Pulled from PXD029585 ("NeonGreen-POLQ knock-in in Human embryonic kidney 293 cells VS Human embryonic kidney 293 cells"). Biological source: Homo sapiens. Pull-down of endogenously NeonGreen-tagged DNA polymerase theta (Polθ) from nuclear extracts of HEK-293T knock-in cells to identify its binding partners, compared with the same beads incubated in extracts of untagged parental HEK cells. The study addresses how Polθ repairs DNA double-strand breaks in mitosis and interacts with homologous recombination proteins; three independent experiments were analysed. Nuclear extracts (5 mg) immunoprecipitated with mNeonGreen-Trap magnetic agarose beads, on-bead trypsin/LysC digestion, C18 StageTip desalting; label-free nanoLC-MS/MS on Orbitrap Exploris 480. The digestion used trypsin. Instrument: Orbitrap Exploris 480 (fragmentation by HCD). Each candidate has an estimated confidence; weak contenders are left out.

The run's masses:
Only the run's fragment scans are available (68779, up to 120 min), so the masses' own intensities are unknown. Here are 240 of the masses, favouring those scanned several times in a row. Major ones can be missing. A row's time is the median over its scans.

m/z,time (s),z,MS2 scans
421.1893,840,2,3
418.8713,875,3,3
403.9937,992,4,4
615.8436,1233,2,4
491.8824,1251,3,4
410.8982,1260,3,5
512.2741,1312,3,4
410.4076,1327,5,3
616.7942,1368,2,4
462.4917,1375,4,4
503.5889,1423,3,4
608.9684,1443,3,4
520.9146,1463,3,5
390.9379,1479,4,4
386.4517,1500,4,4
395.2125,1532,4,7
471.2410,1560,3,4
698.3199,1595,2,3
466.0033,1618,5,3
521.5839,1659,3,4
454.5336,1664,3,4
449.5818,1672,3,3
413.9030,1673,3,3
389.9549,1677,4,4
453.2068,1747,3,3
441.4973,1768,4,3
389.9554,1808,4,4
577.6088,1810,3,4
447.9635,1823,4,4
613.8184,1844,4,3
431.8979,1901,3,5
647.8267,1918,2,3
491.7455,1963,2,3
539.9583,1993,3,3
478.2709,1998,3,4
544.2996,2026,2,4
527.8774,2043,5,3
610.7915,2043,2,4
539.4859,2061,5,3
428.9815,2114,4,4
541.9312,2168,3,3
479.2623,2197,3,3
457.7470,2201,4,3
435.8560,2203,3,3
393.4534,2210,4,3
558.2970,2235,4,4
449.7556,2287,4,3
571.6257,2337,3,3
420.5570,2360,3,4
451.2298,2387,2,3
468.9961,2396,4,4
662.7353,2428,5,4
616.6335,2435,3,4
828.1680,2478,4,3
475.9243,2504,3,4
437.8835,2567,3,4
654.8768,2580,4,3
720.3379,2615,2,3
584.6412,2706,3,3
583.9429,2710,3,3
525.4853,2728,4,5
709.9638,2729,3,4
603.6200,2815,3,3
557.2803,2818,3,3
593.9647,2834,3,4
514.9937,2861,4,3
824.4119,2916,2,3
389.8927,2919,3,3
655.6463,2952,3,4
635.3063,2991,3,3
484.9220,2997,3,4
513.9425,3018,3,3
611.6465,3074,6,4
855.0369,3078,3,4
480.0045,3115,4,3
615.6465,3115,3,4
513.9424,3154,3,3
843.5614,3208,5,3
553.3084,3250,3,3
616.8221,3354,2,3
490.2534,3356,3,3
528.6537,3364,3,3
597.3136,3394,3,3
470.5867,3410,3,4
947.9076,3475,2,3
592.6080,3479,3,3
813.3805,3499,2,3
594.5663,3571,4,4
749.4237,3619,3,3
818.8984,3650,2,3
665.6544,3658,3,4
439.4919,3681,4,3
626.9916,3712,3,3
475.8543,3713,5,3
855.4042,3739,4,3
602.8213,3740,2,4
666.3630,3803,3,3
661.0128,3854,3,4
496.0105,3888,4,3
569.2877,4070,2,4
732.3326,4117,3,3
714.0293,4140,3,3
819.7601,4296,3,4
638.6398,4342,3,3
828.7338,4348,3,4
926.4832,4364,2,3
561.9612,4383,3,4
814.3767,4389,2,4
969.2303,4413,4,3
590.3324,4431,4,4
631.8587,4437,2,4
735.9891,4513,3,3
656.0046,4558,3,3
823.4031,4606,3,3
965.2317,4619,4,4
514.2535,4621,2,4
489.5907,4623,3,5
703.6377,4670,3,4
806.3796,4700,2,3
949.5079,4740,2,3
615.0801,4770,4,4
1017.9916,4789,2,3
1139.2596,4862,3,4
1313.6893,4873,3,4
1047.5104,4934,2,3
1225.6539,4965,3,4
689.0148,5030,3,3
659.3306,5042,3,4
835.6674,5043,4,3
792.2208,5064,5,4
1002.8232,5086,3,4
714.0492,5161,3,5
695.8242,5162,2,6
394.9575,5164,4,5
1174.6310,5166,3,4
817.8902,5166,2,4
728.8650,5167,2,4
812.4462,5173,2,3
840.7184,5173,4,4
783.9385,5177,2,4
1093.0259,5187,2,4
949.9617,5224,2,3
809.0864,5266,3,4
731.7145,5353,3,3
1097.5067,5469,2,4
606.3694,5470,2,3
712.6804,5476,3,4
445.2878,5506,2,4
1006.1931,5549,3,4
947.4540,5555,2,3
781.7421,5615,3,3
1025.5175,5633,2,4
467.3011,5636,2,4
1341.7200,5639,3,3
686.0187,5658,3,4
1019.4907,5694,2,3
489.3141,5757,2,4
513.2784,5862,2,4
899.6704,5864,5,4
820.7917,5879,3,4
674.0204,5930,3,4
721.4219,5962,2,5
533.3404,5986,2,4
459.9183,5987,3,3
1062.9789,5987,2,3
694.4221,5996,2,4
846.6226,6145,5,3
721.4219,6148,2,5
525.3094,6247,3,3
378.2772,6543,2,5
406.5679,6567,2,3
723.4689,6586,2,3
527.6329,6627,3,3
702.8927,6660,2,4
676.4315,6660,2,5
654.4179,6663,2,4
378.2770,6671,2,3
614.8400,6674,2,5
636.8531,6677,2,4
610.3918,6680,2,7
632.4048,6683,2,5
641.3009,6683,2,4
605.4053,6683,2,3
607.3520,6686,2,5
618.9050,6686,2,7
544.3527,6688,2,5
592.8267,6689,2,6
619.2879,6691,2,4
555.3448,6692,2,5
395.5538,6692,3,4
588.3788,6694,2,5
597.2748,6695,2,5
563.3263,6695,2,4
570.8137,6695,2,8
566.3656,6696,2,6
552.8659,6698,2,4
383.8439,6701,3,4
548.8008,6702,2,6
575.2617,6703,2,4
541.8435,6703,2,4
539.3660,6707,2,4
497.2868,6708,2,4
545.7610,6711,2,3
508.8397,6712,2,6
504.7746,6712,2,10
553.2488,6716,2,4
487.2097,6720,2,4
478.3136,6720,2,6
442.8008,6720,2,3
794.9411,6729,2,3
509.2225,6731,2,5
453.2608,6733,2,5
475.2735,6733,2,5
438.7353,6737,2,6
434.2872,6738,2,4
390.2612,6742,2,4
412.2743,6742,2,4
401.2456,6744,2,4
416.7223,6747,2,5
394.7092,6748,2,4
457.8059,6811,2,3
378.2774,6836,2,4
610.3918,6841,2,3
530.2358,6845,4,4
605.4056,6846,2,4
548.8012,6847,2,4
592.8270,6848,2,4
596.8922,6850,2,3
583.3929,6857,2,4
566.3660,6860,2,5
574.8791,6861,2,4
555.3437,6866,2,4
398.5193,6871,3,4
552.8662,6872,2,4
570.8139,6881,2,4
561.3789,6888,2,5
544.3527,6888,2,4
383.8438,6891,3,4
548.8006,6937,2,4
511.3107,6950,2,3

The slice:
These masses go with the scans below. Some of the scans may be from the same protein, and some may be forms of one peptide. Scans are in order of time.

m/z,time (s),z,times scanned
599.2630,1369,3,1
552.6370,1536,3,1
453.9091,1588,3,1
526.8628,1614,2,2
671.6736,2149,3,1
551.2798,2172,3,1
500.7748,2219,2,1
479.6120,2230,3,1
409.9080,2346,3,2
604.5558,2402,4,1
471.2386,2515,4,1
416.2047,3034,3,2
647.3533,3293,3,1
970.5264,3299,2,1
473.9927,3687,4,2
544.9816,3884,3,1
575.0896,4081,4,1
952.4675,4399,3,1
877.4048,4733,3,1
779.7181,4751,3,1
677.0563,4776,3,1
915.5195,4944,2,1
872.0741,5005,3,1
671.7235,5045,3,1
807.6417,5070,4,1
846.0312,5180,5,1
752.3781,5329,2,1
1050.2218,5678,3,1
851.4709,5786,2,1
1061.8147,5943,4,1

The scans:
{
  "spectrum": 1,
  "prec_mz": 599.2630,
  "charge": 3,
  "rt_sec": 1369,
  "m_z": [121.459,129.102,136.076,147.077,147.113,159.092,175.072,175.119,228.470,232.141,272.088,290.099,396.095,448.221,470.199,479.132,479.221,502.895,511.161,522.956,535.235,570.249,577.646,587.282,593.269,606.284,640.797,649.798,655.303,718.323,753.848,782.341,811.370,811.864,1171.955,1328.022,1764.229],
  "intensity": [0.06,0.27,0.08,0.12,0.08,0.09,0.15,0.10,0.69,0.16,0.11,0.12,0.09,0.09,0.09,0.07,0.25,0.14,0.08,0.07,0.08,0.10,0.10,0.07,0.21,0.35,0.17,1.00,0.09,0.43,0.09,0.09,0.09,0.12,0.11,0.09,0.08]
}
Interpretation: SSDAHSSWYNGRSEGR (almost certain, 99%)
Fragment ions: {"y1": 175.12, "y2": 232.14, "y4": 448.22, "y10++": 606.28, "y11++": 649.80, "y12++": 718.32, "y13++": 753.85, "y14++": 811.37, "b2": 175.07, "b3": 290.10, "y11-H2O++": 640.80, "b3-H2O": 272.09, "a2": 147.08, "immonium Y": 136.08, "immonium W": 159.09}

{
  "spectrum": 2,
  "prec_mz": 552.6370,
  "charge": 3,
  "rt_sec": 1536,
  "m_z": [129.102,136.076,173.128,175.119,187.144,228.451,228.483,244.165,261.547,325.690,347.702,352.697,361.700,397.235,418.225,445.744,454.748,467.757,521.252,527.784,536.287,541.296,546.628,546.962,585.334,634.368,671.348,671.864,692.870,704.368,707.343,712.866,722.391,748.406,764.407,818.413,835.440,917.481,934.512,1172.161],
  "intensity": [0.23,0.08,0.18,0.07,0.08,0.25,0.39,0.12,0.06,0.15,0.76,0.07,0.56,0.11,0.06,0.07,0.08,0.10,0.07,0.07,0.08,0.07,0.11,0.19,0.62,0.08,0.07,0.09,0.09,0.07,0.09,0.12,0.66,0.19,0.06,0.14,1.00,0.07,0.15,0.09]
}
Interpretation: TIRVDHVSNYRAPK (almost certain, 99%)
Fragment ions: {"y2": 244.17, "y5": 634.37, "y6": 748.41, "y7": 835.44, "y7++": 418.23, "y8": 934.51, "y8++": 467.76, "y9++": 536.29, "b5": 585.33, "b6": 722.39, "b6++": 361.70, "b8++": 454.75, "b11++": 671.35, "y1-H2O": 129.10, "y7-NH3": 818.41, "y8-NH3": 917.48, "y12-NH3++": 712.87, "b6-H2O++": 352.70, "b8-H2O++": 445.74, "a2": 187.14, "precursor-H2O+++": 546.63, "precursor-NH3+++": 546.96, "immonium Y": 136.08}

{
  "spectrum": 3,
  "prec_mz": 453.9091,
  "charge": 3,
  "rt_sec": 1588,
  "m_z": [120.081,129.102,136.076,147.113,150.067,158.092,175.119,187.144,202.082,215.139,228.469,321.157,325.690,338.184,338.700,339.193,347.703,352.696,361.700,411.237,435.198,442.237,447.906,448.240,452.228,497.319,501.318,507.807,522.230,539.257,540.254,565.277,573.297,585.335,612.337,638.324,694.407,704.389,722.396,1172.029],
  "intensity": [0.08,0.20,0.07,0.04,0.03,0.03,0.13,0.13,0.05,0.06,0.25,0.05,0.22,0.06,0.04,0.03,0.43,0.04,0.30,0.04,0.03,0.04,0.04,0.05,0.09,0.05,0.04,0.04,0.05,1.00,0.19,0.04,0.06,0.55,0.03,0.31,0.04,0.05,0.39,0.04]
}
Relative to scan 2, the neutral mass is about 296.18 Da lighter. Recurring here: that scan's b5, b6 and b6++. Shifted by that mass: that scan's y5 to 338.18 (y2 here), y6 to 452.23 (y3 here), y7 to 539.26 (y4 here), y8 to 638.32 (y5 here).
Interpretation: TIRVDHVSNYR (almost certain, 99%)
Fragment ions: {"y1": 175.12, "y2": 338.18, "y3": 452.23, "y4": 539.26, "y5": 638.32, "y9++": 573.30, "b2": 215.14, "b5": 585.34, "b6": 722.40, "b6++": 361.70, "b7++": 411.24, "y1-NH3": 158.09, "y2-NH3": 321.16, "y3-NH3": 435.20, "y4-NH3": 522.23, "b6-H2O": 704.39, "b6-H2O++": 352.70, "a2": 187.14, "precursor-H2O+++": 447.91, "precursor-NH3+++": 448.24, "int SN": 202.08, "immonium Y": 136.08}

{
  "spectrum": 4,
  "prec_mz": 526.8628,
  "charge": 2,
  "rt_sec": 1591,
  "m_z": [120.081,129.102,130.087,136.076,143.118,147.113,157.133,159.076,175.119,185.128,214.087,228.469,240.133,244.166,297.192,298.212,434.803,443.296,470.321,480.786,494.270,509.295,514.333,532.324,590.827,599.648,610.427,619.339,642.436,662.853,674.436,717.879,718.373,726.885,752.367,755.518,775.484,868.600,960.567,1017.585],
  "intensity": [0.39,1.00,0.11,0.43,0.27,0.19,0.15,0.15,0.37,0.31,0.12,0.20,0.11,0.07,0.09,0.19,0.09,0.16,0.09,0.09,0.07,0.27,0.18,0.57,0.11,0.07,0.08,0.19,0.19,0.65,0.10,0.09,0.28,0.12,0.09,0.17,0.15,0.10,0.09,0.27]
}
Interpretation: LALLKAPAKK (almost certain, 99%)
Fragment ions: {"y1": 147.11, "y4": 443.30, "y5": 514.33, "y6": 642.44, "y7": 755.52, "y8": 868.60, "y8++": 434.80, "y9++": 470.32, "b2": 185.13, "b3": 298.21, "b6": 610.43, "y1-H2O": 129.10, "y1-NH3": 130.09, "a2": 157.13, "int APA": 240.13, "int KAP": 297.19}

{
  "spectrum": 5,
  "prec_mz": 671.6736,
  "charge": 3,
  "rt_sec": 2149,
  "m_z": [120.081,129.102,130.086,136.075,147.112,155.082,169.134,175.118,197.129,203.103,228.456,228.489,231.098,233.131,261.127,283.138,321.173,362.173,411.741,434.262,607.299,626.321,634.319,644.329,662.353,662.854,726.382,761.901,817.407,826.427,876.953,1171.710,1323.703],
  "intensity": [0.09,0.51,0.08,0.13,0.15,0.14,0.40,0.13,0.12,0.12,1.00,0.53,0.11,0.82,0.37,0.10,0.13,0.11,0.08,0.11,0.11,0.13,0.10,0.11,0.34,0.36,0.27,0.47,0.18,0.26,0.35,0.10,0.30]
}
Interpretation: M[+15.9949]LTEAGAPELQRHELSSK (highly likely, 90%)
Fragment ions: {"y1": 147.11, "y3": 321.17, "y4": 434.26, "y11": 1323.70, "y11++": 662.35, "y13++": 726.38, "y14++": 761.90, "y15++": 826.43, "y16++": 876.95, "b2": 261.13, "b3": 362.17, "y1-H2O": 129.10, "y1-NH3": 130.09, "y15-H2O++": 817.41, "b2-CH4SO": 197.13, "a2": 233.13, "int TE-CO": 203.10, "int TE": 231.10, "y11++ M+1": 662.85}

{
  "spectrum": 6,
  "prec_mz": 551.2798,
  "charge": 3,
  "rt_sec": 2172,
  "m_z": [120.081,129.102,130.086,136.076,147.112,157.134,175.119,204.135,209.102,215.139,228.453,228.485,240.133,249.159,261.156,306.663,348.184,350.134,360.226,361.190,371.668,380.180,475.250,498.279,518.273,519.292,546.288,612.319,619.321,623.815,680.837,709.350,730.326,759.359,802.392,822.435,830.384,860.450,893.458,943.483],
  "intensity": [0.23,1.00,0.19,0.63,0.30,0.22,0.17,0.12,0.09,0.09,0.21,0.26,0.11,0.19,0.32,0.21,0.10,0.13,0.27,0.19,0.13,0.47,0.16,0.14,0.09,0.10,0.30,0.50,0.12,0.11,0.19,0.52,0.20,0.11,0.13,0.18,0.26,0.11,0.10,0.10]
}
Interpretation: NRVQNM[+15.9949]ALYADVGGK (almost certain, 99%)
Fragment ions: {"y1": 147.11, "y2": 204.14, "y3": 261.16, "y4": 360.23, "y5": 475.25, "y6": 546.29, "y7": 709.35, "y8": 822.44, "y9": 893.46, "b4": 498.28, "b5": 612.32, "b5++": 306.66, "b6": 759.36, "b6++": 380.18, "b7": 830.38, "b8": 943.48, "y1-H2O": 129.10, "y1-NH3": 130.09, "b6-NH3++": 371.67, "int YAD": 350.13, "immonium Y": 136.08}

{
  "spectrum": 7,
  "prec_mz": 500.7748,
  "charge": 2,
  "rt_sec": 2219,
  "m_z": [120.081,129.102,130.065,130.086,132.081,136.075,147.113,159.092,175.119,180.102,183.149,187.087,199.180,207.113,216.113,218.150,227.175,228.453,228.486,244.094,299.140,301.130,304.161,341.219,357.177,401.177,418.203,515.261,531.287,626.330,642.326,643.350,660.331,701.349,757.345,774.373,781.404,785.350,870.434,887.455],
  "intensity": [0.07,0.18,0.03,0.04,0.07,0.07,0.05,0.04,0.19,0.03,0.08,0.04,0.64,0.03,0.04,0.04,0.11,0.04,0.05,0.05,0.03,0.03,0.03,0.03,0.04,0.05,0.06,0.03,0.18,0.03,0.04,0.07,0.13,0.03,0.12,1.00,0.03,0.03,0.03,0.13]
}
Interpretation: LINELNER (almost certain, 99%)
Fragment ions: {"y1": 175.12, "y2": 304.16, "y3": 418.20, "y4": 531.29, "y5": 660.33, "y6": 774.37, "y7": 887.46, "b2": 227.18, "b3": 341.22, "y3-NH3": 401.18, "y5-H2O": 642.33, "y6-NH3": 757.35, "y7-NH3": 870.43, "a2": 199.18, "int NE": 244.09, "int INE": 357.18}

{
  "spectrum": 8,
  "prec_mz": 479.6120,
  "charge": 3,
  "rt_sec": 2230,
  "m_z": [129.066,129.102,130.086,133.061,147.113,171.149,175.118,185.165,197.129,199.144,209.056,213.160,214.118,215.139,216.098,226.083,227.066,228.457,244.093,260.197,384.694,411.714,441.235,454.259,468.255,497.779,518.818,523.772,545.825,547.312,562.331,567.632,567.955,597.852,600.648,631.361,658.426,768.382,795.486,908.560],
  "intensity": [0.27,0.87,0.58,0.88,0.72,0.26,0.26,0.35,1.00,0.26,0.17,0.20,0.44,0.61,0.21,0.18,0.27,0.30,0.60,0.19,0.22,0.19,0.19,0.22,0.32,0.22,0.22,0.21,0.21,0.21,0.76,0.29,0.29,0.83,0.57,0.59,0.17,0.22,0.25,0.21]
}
Interpretation: ELASQIHRELIK (almost certain, 99%)
Fragment ions: {"y1": 147.11, "y2": 260.20, "y5": 658.43, "y6": 795.49, "y7": 908.56, "y8++": 518.82, "y9++": 562.33, "y10++": 597.85, "b8++": 468.26, "y1-H2O": 129.10, "y1-NH3": 130.09, "b9-H2O++": 523.77, "a2": 215.14}

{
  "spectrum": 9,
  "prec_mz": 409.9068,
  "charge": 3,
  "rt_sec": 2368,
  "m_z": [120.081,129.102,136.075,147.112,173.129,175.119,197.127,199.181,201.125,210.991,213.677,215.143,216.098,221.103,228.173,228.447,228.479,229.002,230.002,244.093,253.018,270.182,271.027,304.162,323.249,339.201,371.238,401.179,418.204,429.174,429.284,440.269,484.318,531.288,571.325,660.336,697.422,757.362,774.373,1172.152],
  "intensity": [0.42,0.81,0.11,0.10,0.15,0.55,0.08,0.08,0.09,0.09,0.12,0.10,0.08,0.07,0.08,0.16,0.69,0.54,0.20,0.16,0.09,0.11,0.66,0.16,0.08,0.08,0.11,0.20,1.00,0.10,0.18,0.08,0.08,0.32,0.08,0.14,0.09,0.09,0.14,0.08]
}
Compared with scan 7, this peptide measures about 227.16 Da heavier. Shared peaks include that scan's y1, y2, y3, y4, y5 and y6.
Interpretation: VKLINELNER (almost certain, 99%)
Fragment ions: {"y1": 175.12, "y2": 304.16, "y3": 418.20, "y4": 531.29, "y5": 660.34, "y6": 774.37, "b2": 228.17, "b6": 697.42, "y3-NH3": 401.18}

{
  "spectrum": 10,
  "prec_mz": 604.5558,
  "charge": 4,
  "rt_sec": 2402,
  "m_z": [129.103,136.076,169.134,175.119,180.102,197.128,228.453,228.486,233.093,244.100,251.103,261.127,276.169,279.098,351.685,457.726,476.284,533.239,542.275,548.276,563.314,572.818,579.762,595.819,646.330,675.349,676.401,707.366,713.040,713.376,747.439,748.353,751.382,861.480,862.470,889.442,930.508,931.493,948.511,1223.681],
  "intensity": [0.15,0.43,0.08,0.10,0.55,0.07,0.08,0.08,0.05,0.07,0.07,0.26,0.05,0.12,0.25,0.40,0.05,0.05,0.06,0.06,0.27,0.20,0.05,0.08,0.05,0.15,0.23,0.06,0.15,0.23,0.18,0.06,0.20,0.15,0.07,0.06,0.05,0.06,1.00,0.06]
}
Interpretation: YDLSGRPLNIKEDPDGENARR (highly likely, 90%)
Fragment ions: {"y1": 175.12, "y6++": 351.69, "y8++": 457.73, "y10++": 579.76, "y17+++": 646.33, "y18+++": 675.35, "y19+++": 713.04, "b2": 279.10, "b13++": 751.38, "y13-H2O++": 748.35, "y16-H2O++": 931.49, "a2": 251.10, "immonium Y": 136.08, "y19+++ M+1": 713.38}
Likely also present: LM[+15.9949]SNALSTVTR (2+, m/z 604.82): b2 261.13, y2 276.17, y4 476.28, b5 533.24, y5 563.31, y6 676.40, y7 747.44, y8 861.48, y9 948.51

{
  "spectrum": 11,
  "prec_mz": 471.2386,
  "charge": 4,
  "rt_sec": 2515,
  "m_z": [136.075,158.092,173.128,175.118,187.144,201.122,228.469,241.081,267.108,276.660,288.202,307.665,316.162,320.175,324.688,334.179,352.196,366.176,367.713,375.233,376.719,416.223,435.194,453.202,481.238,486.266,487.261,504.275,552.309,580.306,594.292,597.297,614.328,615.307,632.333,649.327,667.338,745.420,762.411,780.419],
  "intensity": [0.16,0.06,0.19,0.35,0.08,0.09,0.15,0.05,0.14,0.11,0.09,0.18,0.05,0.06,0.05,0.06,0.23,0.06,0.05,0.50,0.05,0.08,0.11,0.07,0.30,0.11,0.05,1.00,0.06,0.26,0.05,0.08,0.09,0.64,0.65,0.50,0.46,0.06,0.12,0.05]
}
Interpretation: SRTAYSGGAEDLERELK (about even, 60%) or other (about even, 40%)
Fragment ions: {"y10++": 580.31, "b4": 416.22, "immonium Y": 136.08}

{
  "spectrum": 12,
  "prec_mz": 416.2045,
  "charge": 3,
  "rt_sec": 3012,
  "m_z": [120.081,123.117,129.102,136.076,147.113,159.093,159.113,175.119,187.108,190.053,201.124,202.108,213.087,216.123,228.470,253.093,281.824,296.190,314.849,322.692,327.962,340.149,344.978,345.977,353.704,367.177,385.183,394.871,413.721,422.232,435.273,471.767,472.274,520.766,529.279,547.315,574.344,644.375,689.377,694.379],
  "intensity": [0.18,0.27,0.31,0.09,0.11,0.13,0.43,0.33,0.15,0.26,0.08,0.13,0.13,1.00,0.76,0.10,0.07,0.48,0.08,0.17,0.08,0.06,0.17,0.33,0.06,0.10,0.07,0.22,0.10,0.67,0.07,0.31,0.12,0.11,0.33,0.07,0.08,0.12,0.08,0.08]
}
Interpretation: [+42.0106]-M[+15.9949]DVHDLFRR (almost certain, 99%)
Fragment ions: {"y1": 175.12, "y4++": 296.19, "y5++": 353.70, "y6++": 422.23, "y6+++": 281.82, "y7++": 471.77, "y7+++": 314.85, "y8++": 529.28, "b1": 190.05, "y4-NH3": 574.34, "y5-NH3": 689.38, "y6-NH3++": 413.72, "y8-NH3++": 520.77, "b3-CH4SO": 340.15, "precursor-CH4SO+++": 394.87, "immonium F": 120.08}

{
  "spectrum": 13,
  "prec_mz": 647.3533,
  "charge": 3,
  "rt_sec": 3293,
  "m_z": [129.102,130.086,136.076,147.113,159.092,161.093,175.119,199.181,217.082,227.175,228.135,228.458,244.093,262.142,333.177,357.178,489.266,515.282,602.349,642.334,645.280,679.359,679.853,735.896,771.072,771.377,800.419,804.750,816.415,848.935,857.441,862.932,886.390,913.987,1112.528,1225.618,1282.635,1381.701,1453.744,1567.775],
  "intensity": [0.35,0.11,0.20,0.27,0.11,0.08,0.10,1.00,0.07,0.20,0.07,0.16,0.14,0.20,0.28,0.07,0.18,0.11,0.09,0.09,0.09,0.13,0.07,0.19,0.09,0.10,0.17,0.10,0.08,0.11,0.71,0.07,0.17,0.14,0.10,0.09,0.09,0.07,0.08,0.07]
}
Interpretation: LINELNEREVQLGVADK (almost certain, 99%)
Fragment ions: {"y1": 147.11, "y2": 262.14, "y3": 333.18, "y5": 489.27, "y6": 602.35, "y12++": 679.36, "y13++": 735.90, "y14++": 800.42, "y15++": 857.44, "y16++": 913.99, "b2": 227.18, "y1-H2O": 129.10, "y1-NH3": 130.09, "y13-NH3": 1453.74, "y15-NH3++": 848.94, "a2": 199.18, "int IN": 228.14, "int NE": 244.09, "int INE": 357.18}

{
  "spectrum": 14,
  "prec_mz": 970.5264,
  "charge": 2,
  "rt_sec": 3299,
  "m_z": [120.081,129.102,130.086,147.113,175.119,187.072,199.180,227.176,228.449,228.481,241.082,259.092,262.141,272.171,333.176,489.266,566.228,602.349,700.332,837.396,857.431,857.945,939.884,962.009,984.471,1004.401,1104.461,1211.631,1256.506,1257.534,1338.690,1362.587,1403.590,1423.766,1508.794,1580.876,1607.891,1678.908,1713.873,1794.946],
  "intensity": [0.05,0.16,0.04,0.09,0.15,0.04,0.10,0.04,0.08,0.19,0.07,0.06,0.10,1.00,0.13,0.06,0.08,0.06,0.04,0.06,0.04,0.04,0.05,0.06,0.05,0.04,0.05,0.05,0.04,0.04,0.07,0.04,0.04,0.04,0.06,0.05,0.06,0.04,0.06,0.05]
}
The same neutral mass as scan 13, in a different charge state and at about the same time. The peaks in common include that scan's b2, y1, y2, y3, y5, y6 and y15++.
Interpretation: LINELNEREVQLGVADK (highly likely, 90%)
Fragment ions: {"y1": 147.11, "y2": 262.14, "y3": 333.18, "y5": 489.27, "y6": 602.35, "y15": 1713.87, "y15++": 857.43, "b2": 227.18, "b11": 1338.69, "b13": 1508.79, "b14": 1607.89, "b15": 1678.91, "y1-H2O": 129.10, "y1-NH3": 130.09, "a2": 199.18, "precursor-NH3++": 962.01}

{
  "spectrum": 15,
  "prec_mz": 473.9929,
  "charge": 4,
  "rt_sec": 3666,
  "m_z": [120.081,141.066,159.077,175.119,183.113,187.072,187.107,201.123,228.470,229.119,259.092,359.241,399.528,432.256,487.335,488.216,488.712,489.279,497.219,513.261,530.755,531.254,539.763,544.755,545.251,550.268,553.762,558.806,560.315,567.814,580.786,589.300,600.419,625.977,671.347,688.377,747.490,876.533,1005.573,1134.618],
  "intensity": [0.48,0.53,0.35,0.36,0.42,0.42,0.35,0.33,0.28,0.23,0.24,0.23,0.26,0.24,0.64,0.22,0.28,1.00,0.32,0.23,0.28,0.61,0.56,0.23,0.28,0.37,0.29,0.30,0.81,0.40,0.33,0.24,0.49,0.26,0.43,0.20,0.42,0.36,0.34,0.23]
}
Interpretation: not identified
Part of the spectrum fits: ADVEEEFLALRK (3+, m/z 473.92): b2 187.07, y4 487.34, y5 600.42, y6 747.49, y7 876.53, y8 1005.57, y9 1134.62

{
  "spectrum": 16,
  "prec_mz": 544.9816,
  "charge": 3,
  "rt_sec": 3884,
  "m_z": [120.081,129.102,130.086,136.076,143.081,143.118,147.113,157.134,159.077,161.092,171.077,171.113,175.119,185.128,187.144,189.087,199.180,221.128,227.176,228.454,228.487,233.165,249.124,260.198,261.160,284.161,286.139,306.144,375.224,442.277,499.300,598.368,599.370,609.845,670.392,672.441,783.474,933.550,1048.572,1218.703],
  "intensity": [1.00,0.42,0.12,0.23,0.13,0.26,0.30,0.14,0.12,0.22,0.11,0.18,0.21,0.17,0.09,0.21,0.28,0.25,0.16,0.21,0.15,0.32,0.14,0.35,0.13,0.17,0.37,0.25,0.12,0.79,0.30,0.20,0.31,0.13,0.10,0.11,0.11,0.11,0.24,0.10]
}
Interpretation: STILAVDNFNGIKIK (almost certain, 99%)
Fragment ions: {"y1": 147.11, "y2": 260.20, "y6": 672.44, "y8": 933.55, "y9": 1048.57, "y11++": 609.85, "b2": 189.09, "y1-H2O": 129.10, "y1-NH3": 130.09, "b2-H2O": 171.08, "b3-H2O": 284.16, "a2": 161.09, "int AVD": 286.14, "immonium F": 120.08}

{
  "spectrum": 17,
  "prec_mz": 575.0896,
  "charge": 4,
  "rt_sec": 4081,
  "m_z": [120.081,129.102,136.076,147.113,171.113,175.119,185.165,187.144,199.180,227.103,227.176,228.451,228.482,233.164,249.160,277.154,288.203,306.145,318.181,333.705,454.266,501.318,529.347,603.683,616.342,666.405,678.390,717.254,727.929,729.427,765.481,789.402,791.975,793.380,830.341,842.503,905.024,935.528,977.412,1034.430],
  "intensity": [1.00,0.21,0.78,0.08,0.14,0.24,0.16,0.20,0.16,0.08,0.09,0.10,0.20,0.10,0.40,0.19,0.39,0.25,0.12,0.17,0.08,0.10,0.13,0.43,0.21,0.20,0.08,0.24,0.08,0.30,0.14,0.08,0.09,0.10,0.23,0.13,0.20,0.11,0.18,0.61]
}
Interpretation: YLLVPEKVKDAYLVHLIQR (almost certain, 99%)
Fragment ions: {"y1": 175.12, "y4": 529.35, "y5": 666.41, "y5++": 333.71, "y6": 765.48, "y11++": 678.39, "y12++": 727.93, "y13++": 791.98, "y15++": 905.02, "y15+++": 603.68, "b2": 277.15, "a2": 249.16, "int VPEK": 454.27, "immonium Y": 136.08}

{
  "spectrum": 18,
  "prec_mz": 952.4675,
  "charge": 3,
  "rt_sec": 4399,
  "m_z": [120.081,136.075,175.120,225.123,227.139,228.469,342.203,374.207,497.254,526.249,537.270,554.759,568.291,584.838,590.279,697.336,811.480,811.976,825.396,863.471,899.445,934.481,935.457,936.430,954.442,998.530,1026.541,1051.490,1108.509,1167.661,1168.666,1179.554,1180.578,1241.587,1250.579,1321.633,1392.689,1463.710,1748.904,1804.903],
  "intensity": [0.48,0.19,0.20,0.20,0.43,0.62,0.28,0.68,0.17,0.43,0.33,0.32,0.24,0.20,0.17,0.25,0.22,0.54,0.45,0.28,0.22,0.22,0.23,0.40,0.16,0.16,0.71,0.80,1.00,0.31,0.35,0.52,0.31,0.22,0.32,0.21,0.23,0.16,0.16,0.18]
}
Interpretation: [+42.0106]-ALFYVARYPGPDAAAAAGPEGAEAGAHGR (almost certain, 99%)
Fragment ions: {"y1": 175.12, "y5": 497.25, "y6": 568.29, "y7": 697.34, "y9": 825.40, "y10": 954.44, "y11": 1051.49, "y11++": 526.25, "y12": 1108.51, "y12++": 554.76, "y13": 1179.55, "y13++": 590.28, "y14": 1250.58, "y15": 1321.63, "y26++": 1241.59, "b2": 227.14, "b3": 374.21, "b4": 537.27, "b7": 863.47, "b8": 1026.54, "b12": 1392.69, "b13": 1463.71, "b18": 1804.90, "y10-H2O": 936.43, "immonium F": 120.08, "immonium Y": 136.08}

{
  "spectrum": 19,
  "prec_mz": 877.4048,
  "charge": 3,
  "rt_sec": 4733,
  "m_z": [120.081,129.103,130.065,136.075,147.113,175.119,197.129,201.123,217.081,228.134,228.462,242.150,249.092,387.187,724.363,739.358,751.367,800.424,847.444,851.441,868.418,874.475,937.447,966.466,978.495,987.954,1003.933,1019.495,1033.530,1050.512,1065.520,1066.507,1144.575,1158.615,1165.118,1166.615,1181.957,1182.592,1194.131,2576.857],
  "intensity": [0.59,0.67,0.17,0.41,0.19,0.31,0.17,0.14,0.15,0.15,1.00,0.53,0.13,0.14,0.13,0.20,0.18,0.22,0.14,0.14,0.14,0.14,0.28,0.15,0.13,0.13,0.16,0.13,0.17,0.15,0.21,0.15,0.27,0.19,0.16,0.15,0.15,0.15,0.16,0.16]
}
Interpretation: TM[+15.9949]TSEIASQEEGATIQWMSSVEAK (about even, 60%) or other (about even, 40%)
Fragment ions: {"y1": 147.11, "y7": 751.37, "y8": 937.45, "b2": 249.09, "y1-H2O": 129.10, "y2-NH3": 201.12}

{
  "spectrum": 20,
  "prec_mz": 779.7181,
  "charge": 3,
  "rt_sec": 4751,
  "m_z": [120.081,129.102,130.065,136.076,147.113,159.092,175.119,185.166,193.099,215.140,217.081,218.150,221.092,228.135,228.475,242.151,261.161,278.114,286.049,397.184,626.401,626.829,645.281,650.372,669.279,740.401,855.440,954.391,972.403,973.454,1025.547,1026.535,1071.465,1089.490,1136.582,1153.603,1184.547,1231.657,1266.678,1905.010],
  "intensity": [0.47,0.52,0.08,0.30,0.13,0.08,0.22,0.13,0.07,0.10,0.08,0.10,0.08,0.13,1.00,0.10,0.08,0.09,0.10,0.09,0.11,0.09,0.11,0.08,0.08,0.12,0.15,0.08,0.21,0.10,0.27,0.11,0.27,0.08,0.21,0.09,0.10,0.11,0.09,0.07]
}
Interpretation: KYDFDSSEVLQGLDFFGNKK (highly likely, 90%)
Fragment ions: {"y1": 147.11, "y6": 740.40, "y7": 855.44, "y9": 1025.55, "y10": 1153.60, "y11": 1266.68, "b5": 669.28, "b8": 972.40, "b9": 1071.47, "b10": 1184.55, "y1-H2O": 129.10, "y10-NH3": 1136.58, "b8-H2O": 954.39, "immonium F": 120.08, "immonium Y": 136.08}

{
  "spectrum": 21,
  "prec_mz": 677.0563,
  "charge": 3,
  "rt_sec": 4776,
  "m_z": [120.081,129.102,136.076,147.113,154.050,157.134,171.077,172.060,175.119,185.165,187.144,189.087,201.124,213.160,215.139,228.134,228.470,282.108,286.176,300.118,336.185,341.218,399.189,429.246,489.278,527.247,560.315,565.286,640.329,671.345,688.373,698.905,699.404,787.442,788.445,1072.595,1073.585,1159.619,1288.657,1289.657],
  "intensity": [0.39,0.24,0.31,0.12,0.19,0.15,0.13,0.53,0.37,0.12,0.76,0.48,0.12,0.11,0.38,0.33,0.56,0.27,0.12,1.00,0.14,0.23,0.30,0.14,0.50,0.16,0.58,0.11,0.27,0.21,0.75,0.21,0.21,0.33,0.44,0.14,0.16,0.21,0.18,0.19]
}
Interpretation: TLAFSIPILM[+15.9949]QLKQPANK (highly likely, 90%)
Fragment ions: {"y1": 147.11, "y4": 429.25, "y9": 1073.59, "y12++": 698.91, "b2": 215.14, "b3": 286.18, "y1-H2O": 129.10, "a2": 187.14, "immonium F": 120.08, "y12++ M+1": 699.40}

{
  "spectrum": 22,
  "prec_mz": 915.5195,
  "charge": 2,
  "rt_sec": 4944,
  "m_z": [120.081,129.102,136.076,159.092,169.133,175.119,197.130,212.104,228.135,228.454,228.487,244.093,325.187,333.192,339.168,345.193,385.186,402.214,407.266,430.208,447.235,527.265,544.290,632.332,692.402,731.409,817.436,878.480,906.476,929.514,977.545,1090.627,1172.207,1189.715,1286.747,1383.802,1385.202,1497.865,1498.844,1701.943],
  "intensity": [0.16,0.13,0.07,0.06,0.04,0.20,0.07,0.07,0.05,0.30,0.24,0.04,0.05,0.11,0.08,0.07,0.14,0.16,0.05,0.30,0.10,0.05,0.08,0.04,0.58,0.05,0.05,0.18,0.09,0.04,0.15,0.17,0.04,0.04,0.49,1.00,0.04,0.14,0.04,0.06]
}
Interpretation: KGFNPPVLVFVQSIER (almost certain, 99%)
Fragment ions: {"y1": 175.12, "y5": 632.33, "y6": 731.41, "y7": 878.48, "y8": 977.55, "y9": 1090.63, "y11": 1286.75, "y12": 1383.80, "y12++": 692.40, "y13": 1497.87, "y15": 1701.94, "b3": 333.19, "b4": 447.24, "b5": 544.29, "b4-NH3": 430.21, "b5-NH3": 527.27, "int PV-CO": 169.13, "int PV": 197.13, "int NP": 212.10, "int VQ": 228.14, "int PPVL": 407.27, "immonium F": 120.08}

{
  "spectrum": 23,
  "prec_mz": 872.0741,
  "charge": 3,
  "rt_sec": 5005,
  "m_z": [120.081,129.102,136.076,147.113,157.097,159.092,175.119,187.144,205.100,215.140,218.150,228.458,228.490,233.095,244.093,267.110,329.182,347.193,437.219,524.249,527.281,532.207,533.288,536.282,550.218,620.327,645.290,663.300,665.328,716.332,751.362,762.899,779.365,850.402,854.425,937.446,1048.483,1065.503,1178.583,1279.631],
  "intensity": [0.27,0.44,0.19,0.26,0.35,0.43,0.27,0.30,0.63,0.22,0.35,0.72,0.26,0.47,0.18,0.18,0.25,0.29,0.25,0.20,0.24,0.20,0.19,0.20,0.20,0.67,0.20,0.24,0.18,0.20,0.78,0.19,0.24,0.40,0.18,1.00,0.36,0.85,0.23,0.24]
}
Interpretation: TMTSEIASQEEGATIQWMSSVEAK (almost certain, 99%)
Fragment ions: {"y1": 147.11, "y2": 218.15, "y3": 347.19, "y5": 533.29, "y6": 620.33, "y7": 751.36, "y8": 937.45, "y9": 1065.50, "y10": 1178.58, "y11": 1279.63, "b2": 233.10, "b5": 550.22, "b6": 663.30, "y1-H2O": 129.10, "y3-H2O": 329.18, "y9-NH3": 1048.48, "y9-H2O++": 524.25, "b5-H2O": 532.21, "b6-H2O": 645.29, "b7-H2O": 716.33, "a2": 205.10, "int TI-CO": 187.14, "int TI": 215.14, "immonium W": 159.09}

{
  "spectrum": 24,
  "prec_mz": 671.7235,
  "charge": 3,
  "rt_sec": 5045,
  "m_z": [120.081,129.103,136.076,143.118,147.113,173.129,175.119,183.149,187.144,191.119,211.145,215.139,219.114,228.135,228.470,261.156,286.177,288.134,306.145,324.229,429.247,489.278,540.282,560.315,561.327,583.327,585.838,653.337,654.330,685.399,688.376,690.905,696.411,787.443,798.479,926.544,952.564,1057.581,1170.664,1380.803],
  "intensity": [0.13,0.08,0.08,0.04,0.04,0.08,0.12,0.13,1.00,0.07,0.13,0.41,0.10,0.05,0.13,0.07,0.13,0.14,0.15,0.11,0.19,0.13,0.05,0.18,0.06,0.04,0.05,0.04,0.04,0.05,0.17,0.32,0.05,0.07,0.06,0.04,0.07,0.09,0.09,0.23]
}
Against scan 21, the neutral mass is about 16.00 Da lighter. Recurring here: that scan's b2, b3, y1 and y4. Moved by the same mass, divided by the ion's charge: that scan's y9 to 1057.58, y12++ to 690.91.
Interpretation: TLAFSIPILMQLKQPANK (almost certain, 99%)
Fragment ions: {"y1": 147.11, "y2": 261.16, "y4": 429.25, "y6": 685.40, "y7": 798.48, "y8": 926.54, "y9": 1057.58, "y10": 1170.66, "y10++": 585.84, "y12": 1380.80, "y12++": 690.91, "b2": 215.14, "b3": 286.18, "y1-H2O": 129.10, "y5-NH3": 540.28, "a2": 187.14, "int IP-CO": 183.15, "int AF-CO": 191.12, "int IP": 211.15, "int AF": 219.11, "int AFS-H2O": 288.13, "int AFS": 306.15, "int IPI": 324.23, "int PILMQ": 583.33, "int PILMQL": 696.41, "immonium F": 120.08}

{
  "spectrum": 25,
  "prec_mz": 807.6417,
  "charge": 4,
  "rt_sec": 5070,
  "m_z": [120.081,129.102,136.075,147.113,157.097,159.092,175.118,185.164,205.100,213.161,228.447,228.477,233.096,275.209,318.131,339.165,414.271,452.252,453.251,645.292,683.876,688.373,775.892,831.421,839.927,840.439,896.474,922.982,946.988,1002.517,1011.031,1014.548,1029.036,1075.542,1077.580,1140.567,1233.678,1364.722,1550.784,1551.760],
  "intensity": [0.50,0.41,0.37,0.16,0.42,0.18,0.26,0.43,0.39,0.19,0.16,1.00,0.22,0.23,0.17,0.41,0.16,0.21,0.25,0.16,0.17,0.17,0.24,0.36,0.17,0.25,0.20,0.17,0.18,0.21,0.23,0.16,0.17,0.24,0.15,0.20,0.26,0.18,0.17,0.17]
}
Against scan 23, this peptide measures about 613.34 Da heavier. Recurring here: scan 23's b2 and y1. Moved by the same mass: that scan's y6 to 1233.68 (y11 here), y7 to 1364.72 (y12 here), y8 to 1550.78 (y13 here).
Interpretation: TMTSEIASQEEGATIQWMSSVEAKIEDKK (highly likely, 90%)
Fragment ions: {"y1": 147.11, "y2": 275.21, "y11": 1233.68, "y12": 1364.72, "y13": 1550.78, "y13++": 775.89, "y14++": 839.93, "y15++": 896.47, "y16++": 946.99, "y18++": 1011.03, "y19++": 1075.54, "b2": 233.10, "y1-H2O": 129.10, "y14-NH3++": 831.42, "y18-NH3++": 1002.52, "b6-H2O": 645.29, "a2": 205.10, "int TSE": 318.13, "immonium W": 159.09}

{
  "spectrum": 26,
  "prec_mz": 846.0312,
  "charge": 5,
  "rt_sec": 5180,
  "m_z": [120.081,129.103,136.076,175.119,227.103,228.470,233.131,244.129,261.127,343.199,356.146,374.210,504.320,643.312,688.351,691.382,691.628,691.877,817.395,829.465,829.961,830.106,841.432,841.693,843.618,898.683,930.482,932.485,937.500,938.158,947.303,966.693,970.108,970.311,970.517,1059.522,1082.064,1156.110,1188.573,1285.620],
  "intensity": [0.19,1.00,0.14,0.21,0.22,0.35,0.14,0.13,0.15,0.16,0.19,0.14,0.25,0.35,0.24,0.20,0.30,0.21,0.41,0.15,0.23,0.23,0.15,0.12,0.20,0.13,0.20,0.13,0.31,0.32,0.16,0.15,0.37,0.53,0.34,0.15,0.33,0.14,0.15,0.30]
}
Interpretation: KDVLVATDVASKGLDFPAIQHVINYDMPEEIENYVHR (highly likely, 90%)
Fragment ions: {"y1": 175.12, "y5": 688.35, "y6": 817.40, "y7": 930.48, "y8": 1059.52, "y9": 1188.57, "y10": 1285.62, "y10++": 643.31, "b2": 244.13, "b3": 343.20, "b26+++": 937.50, "b2-NH3": 227.10, "int PEE": 356.15, "immonium F": 120.08, "immonium Y": 136.08}

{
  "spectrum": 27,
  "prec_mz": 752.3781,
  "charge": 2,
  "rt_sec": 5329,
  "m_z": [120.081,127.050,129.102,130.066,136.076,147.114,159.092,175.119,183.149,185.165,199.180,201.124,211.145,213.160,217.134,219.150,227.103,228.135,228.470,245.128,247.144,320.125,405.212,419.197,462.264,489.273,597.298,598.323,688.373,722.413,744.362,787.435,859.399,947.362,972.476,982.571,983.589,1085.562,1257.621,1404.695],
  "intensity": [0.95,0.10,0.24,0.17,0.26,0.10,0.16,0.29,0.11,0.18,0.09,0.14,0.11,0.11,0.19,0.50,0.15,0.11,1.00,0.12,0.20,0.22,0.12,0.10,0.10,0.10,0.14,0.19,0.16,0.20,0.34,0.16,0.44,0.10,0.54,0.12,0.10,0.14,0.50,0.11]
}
Interpretation: VFGDILDFAYTSR (almost certain, 99%)
Fragment ions: {"y1": 175.12, "y5": 597.30, "y6": 744.36, "y7": 859.40, "y8": 972.48, "y9": 1085.56, "y11": 1257.62, "y12": 1404.70, "b2": 247.14, "b4": 419.20, "y2-NH3": 245.13, "a2": 219.15, "int FGD": 320.13, "int ILDF": 489.27, "immonium F": 120.08, "immonium Y": 136.08}

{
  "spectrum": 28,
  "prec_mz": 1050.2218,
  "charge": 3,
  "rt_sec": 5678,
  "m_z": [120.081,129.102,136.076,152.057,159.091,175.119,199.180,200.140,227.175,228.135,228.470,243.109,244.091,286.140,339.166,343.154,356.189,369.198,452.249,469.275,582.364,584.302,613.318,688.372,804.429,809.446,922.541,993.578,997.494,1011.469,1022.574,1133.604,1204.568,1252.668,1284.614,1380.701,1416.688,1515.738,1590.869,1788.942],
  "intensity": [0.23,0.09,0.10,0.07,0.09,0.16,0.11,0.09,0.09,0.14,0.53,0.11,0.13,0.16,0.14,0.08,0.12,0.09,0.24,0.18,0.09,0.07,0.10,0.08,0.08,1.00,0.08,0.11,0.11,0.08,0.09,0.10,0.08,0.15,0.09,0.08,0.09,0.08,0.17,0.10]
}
Interpretation: LLQNILDAGFQM[+15.9949]PTPIQMQAIPVMLHGR (highly likely, 90%)
Fragment ions: {"y1": 175.12, "y3": 369.20, "y5": 613.32, "y7": 809.45, "y8": 922.54, "y9": 993.58, "y11": 1252.67, "y12": 1380.70, "y14": 1590.87, "y16": 1788.94, "b2": 227.18, "b4": 469.28, "b5": 582.36, "b4-NH3": 452.25, "a2": 199.18, "int NI-CO": 200.14, "int NI": 228.14, "int QN": 243.11, "int DAG": 244.09, "immonium F": 120.08}

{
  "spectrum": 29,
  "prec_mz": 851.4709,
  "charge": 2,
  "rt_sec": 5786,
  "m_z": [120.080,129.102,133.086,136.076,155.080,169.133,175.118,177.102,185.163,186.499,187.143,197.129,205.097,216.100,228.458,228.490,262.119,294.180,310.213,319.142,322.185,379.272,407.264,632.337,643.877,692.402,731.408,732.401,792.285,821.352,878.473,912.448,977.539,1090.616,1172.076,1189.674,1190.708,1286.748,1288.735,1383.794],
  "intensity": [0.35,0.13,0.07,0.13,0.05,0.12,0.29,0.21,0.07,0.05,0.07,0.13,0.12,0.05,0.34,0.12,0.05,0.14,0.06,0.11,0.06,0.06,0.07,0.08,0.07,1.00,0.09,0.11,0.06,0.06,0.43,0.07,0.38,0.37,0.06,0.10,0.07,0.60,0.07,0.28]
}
Against scan 22, this peptide measures about 128.10 Da lighter. The peaks in common include scan 22's y5, y6, y7, y8, y9, y11, y12 and y12++. Moved by the same mass: scan 22's b3 to 205.10 (b2 here), b4 to 319.14 (b3 here).
Interpretation: GFNPPVLVFVQSIER (almost certain, 99%)
Fragment ions: {"y1": 175.12, "y5": 632.34, "y6": 731.41, "y7": 878.47, "y8": 977.54, "y9": 1090.62, "y11": 1286.75, "y11++": 643.88, "y12": 1383.79, "y12++": 692.40, "b2": 205.10, "b3": 319.14, "a2": 177.10, "int PV-CO": 169.13, "int PV": 197.13, "int FN": 262.12, "int PPV": 294.18, "int PVL": 310.21, "int PPVL": 407.26, "immonium F": 120.08}

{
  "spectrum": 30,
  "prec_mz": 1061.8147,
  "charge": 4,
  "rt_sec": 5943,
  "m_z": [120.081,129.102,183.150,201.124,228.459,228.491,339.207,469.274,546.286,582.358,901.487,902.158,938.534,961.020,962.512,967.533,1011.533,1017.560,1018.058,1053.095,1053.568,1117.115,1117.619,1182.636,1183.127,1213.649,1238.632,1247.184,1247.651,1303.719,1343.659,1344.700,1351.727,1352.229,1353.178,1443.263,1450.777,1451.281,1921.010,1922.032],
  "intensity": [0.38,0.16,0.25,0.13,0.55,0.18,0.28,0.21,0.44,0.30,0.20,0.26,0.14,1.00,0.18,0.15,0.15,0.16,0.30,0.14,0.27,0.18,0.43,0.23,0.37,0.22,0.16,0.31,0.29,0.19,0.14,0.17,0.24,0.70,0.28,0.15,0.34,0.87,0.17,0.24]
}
Interpretation: LLQNILDAGFQMPTPIQMQAIPVMLHGRELLASAPTGSGK (highly likely, 90%)
Fragment ions: {"y6": 546.29, "y19": 1921.01, "y19++": 961.02, "y20++": 1017.56, "y21++": 1053.10, "y22++": 1117.12, "y23++": 1182.64, "y26++": 1351.73, "y26+++": 901.49, "y28++": 1450.78, "y28+++": 967.53, "b4": 469.27, "b5": 582.36, "b9": 938.53, "b11": 1213.65, "b12": 1344.70, "b26++": 1451.28, "y1-H2O": 129.10, "immonium F": 120.08, "y20++ M+1": 1018.06, "y22++ M+1": 1117.62, "y26++ M+1": 1352.23}

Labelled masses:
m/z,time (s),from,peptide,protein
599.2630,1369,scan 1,SSDAHSSWYNGRSEGR,RBMX2
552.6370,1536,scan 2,TIRVDHVSNYRAPK,RBMX2
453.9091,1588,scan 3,TIRVDHVSNYR,RBMX2
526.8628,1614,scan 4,LALLKAPAKK,C19orf53
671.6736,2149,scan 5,M[+15.9949]LTEAGAPELQRHELSSK,DDX51
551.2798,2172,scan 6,NRVQNM[+15.9949]ALYADVGGK,SSR4
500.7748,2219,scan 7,LINELNER,RBMX2
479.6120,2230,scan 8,ELASQIHRELIK,DDX52
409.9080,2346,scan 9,VKLINELNER,RBMX2
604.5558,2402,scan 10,YDLSGRPLNIKEDPDGENARR,MYEF2
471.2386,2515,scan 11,SRTAYSGGAEDLERELK (uncertain),"RBMX2, if the peptide is right"
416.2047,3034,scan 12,[+42.0106]-M[+15.9949]DVHDLFRR,DDX52
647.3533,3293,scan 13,LINELNEREVQLGVADK,RBMX2
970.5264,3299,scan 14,LINELNEREVQLGVADK,RBMX2
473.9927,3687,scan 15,not assigned,-
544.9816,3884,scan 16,STILAVDNFNGIKIK,RBMX2
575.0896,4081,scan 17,YLLVPEKVKDAYLVHLIQR,DDX49
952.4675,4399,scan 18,[+42.0106]-ALFYVARYPGPDAAAAAGPEGAEAGAHGR,DDX51
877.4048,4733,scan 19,TM[+15.9949]TSEIASQEEGATIQWMSSVEAK (uncertain),"DDX52, if the peptide is right"
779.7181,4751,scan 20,KYDFDSSEVLQGLDFFGNKK,DDX52
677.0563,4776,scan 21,TLAFSIPILM[+15.9949]QLKQPANK,DDX52
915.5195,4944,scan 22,KGFNPPVLVFVQSIER,DDX52
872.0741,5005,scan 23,TMTSEIASQEEGATIQWMSSVEAK,DDX52
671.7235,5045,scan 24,TLAFSIPILMQLKQPANK,DDX52
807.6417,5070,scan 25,TMTSEIASQEEGATIQWMSSVEAKIEDKK,DDX52
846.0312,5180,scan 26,KDVLVATDVASKGLDFPAIQHVINYDMPEEIENYVHR,DDX41
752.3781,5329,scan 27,VFGDILDFAYTSR,PATZ1
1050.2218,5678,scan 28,LLQNILDAGFQM[+15.9949]PTPIQMQAIPVMLHGR,DDX52
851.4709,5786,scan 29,GFNPPVLVFVQSIER,DDX52
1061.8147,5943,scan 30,LLQNILDAGFQMPTPIQMQAIPVMLHGRELLASAPTGSGK,DDX52

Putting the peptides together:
- Scans 1, 2, 3, 7, 9, 13, 14 and 16: 7 peptides of RNA-binding motif protein, X-linked 2 (RBMX2, Q9Y388). These scans cover residues 7-25, 89-103, 106-119 and 272-287 of its 322 residues. Scan 11 may belong here too.
- Scans 5 and 18: 2 peptides of ATP-dependent RNA helicase DDX51 (DDX51, Q8N8A6). These scans cover residues 2-30 and 620-637 of its 666 residues.
- Scans 8, 12, 20, 21, 22, 23, 24, 25, 28, 29 and 30: 10 peptides of Probable ATP-dependent RNA helicase DDX52 (DDX52, Q9Y2R4). These scans cover residues 1-9, 34-53, 92-120, 176-233, 245-256 and 409-424 of its 599 residues. Scan 19 may belong here too.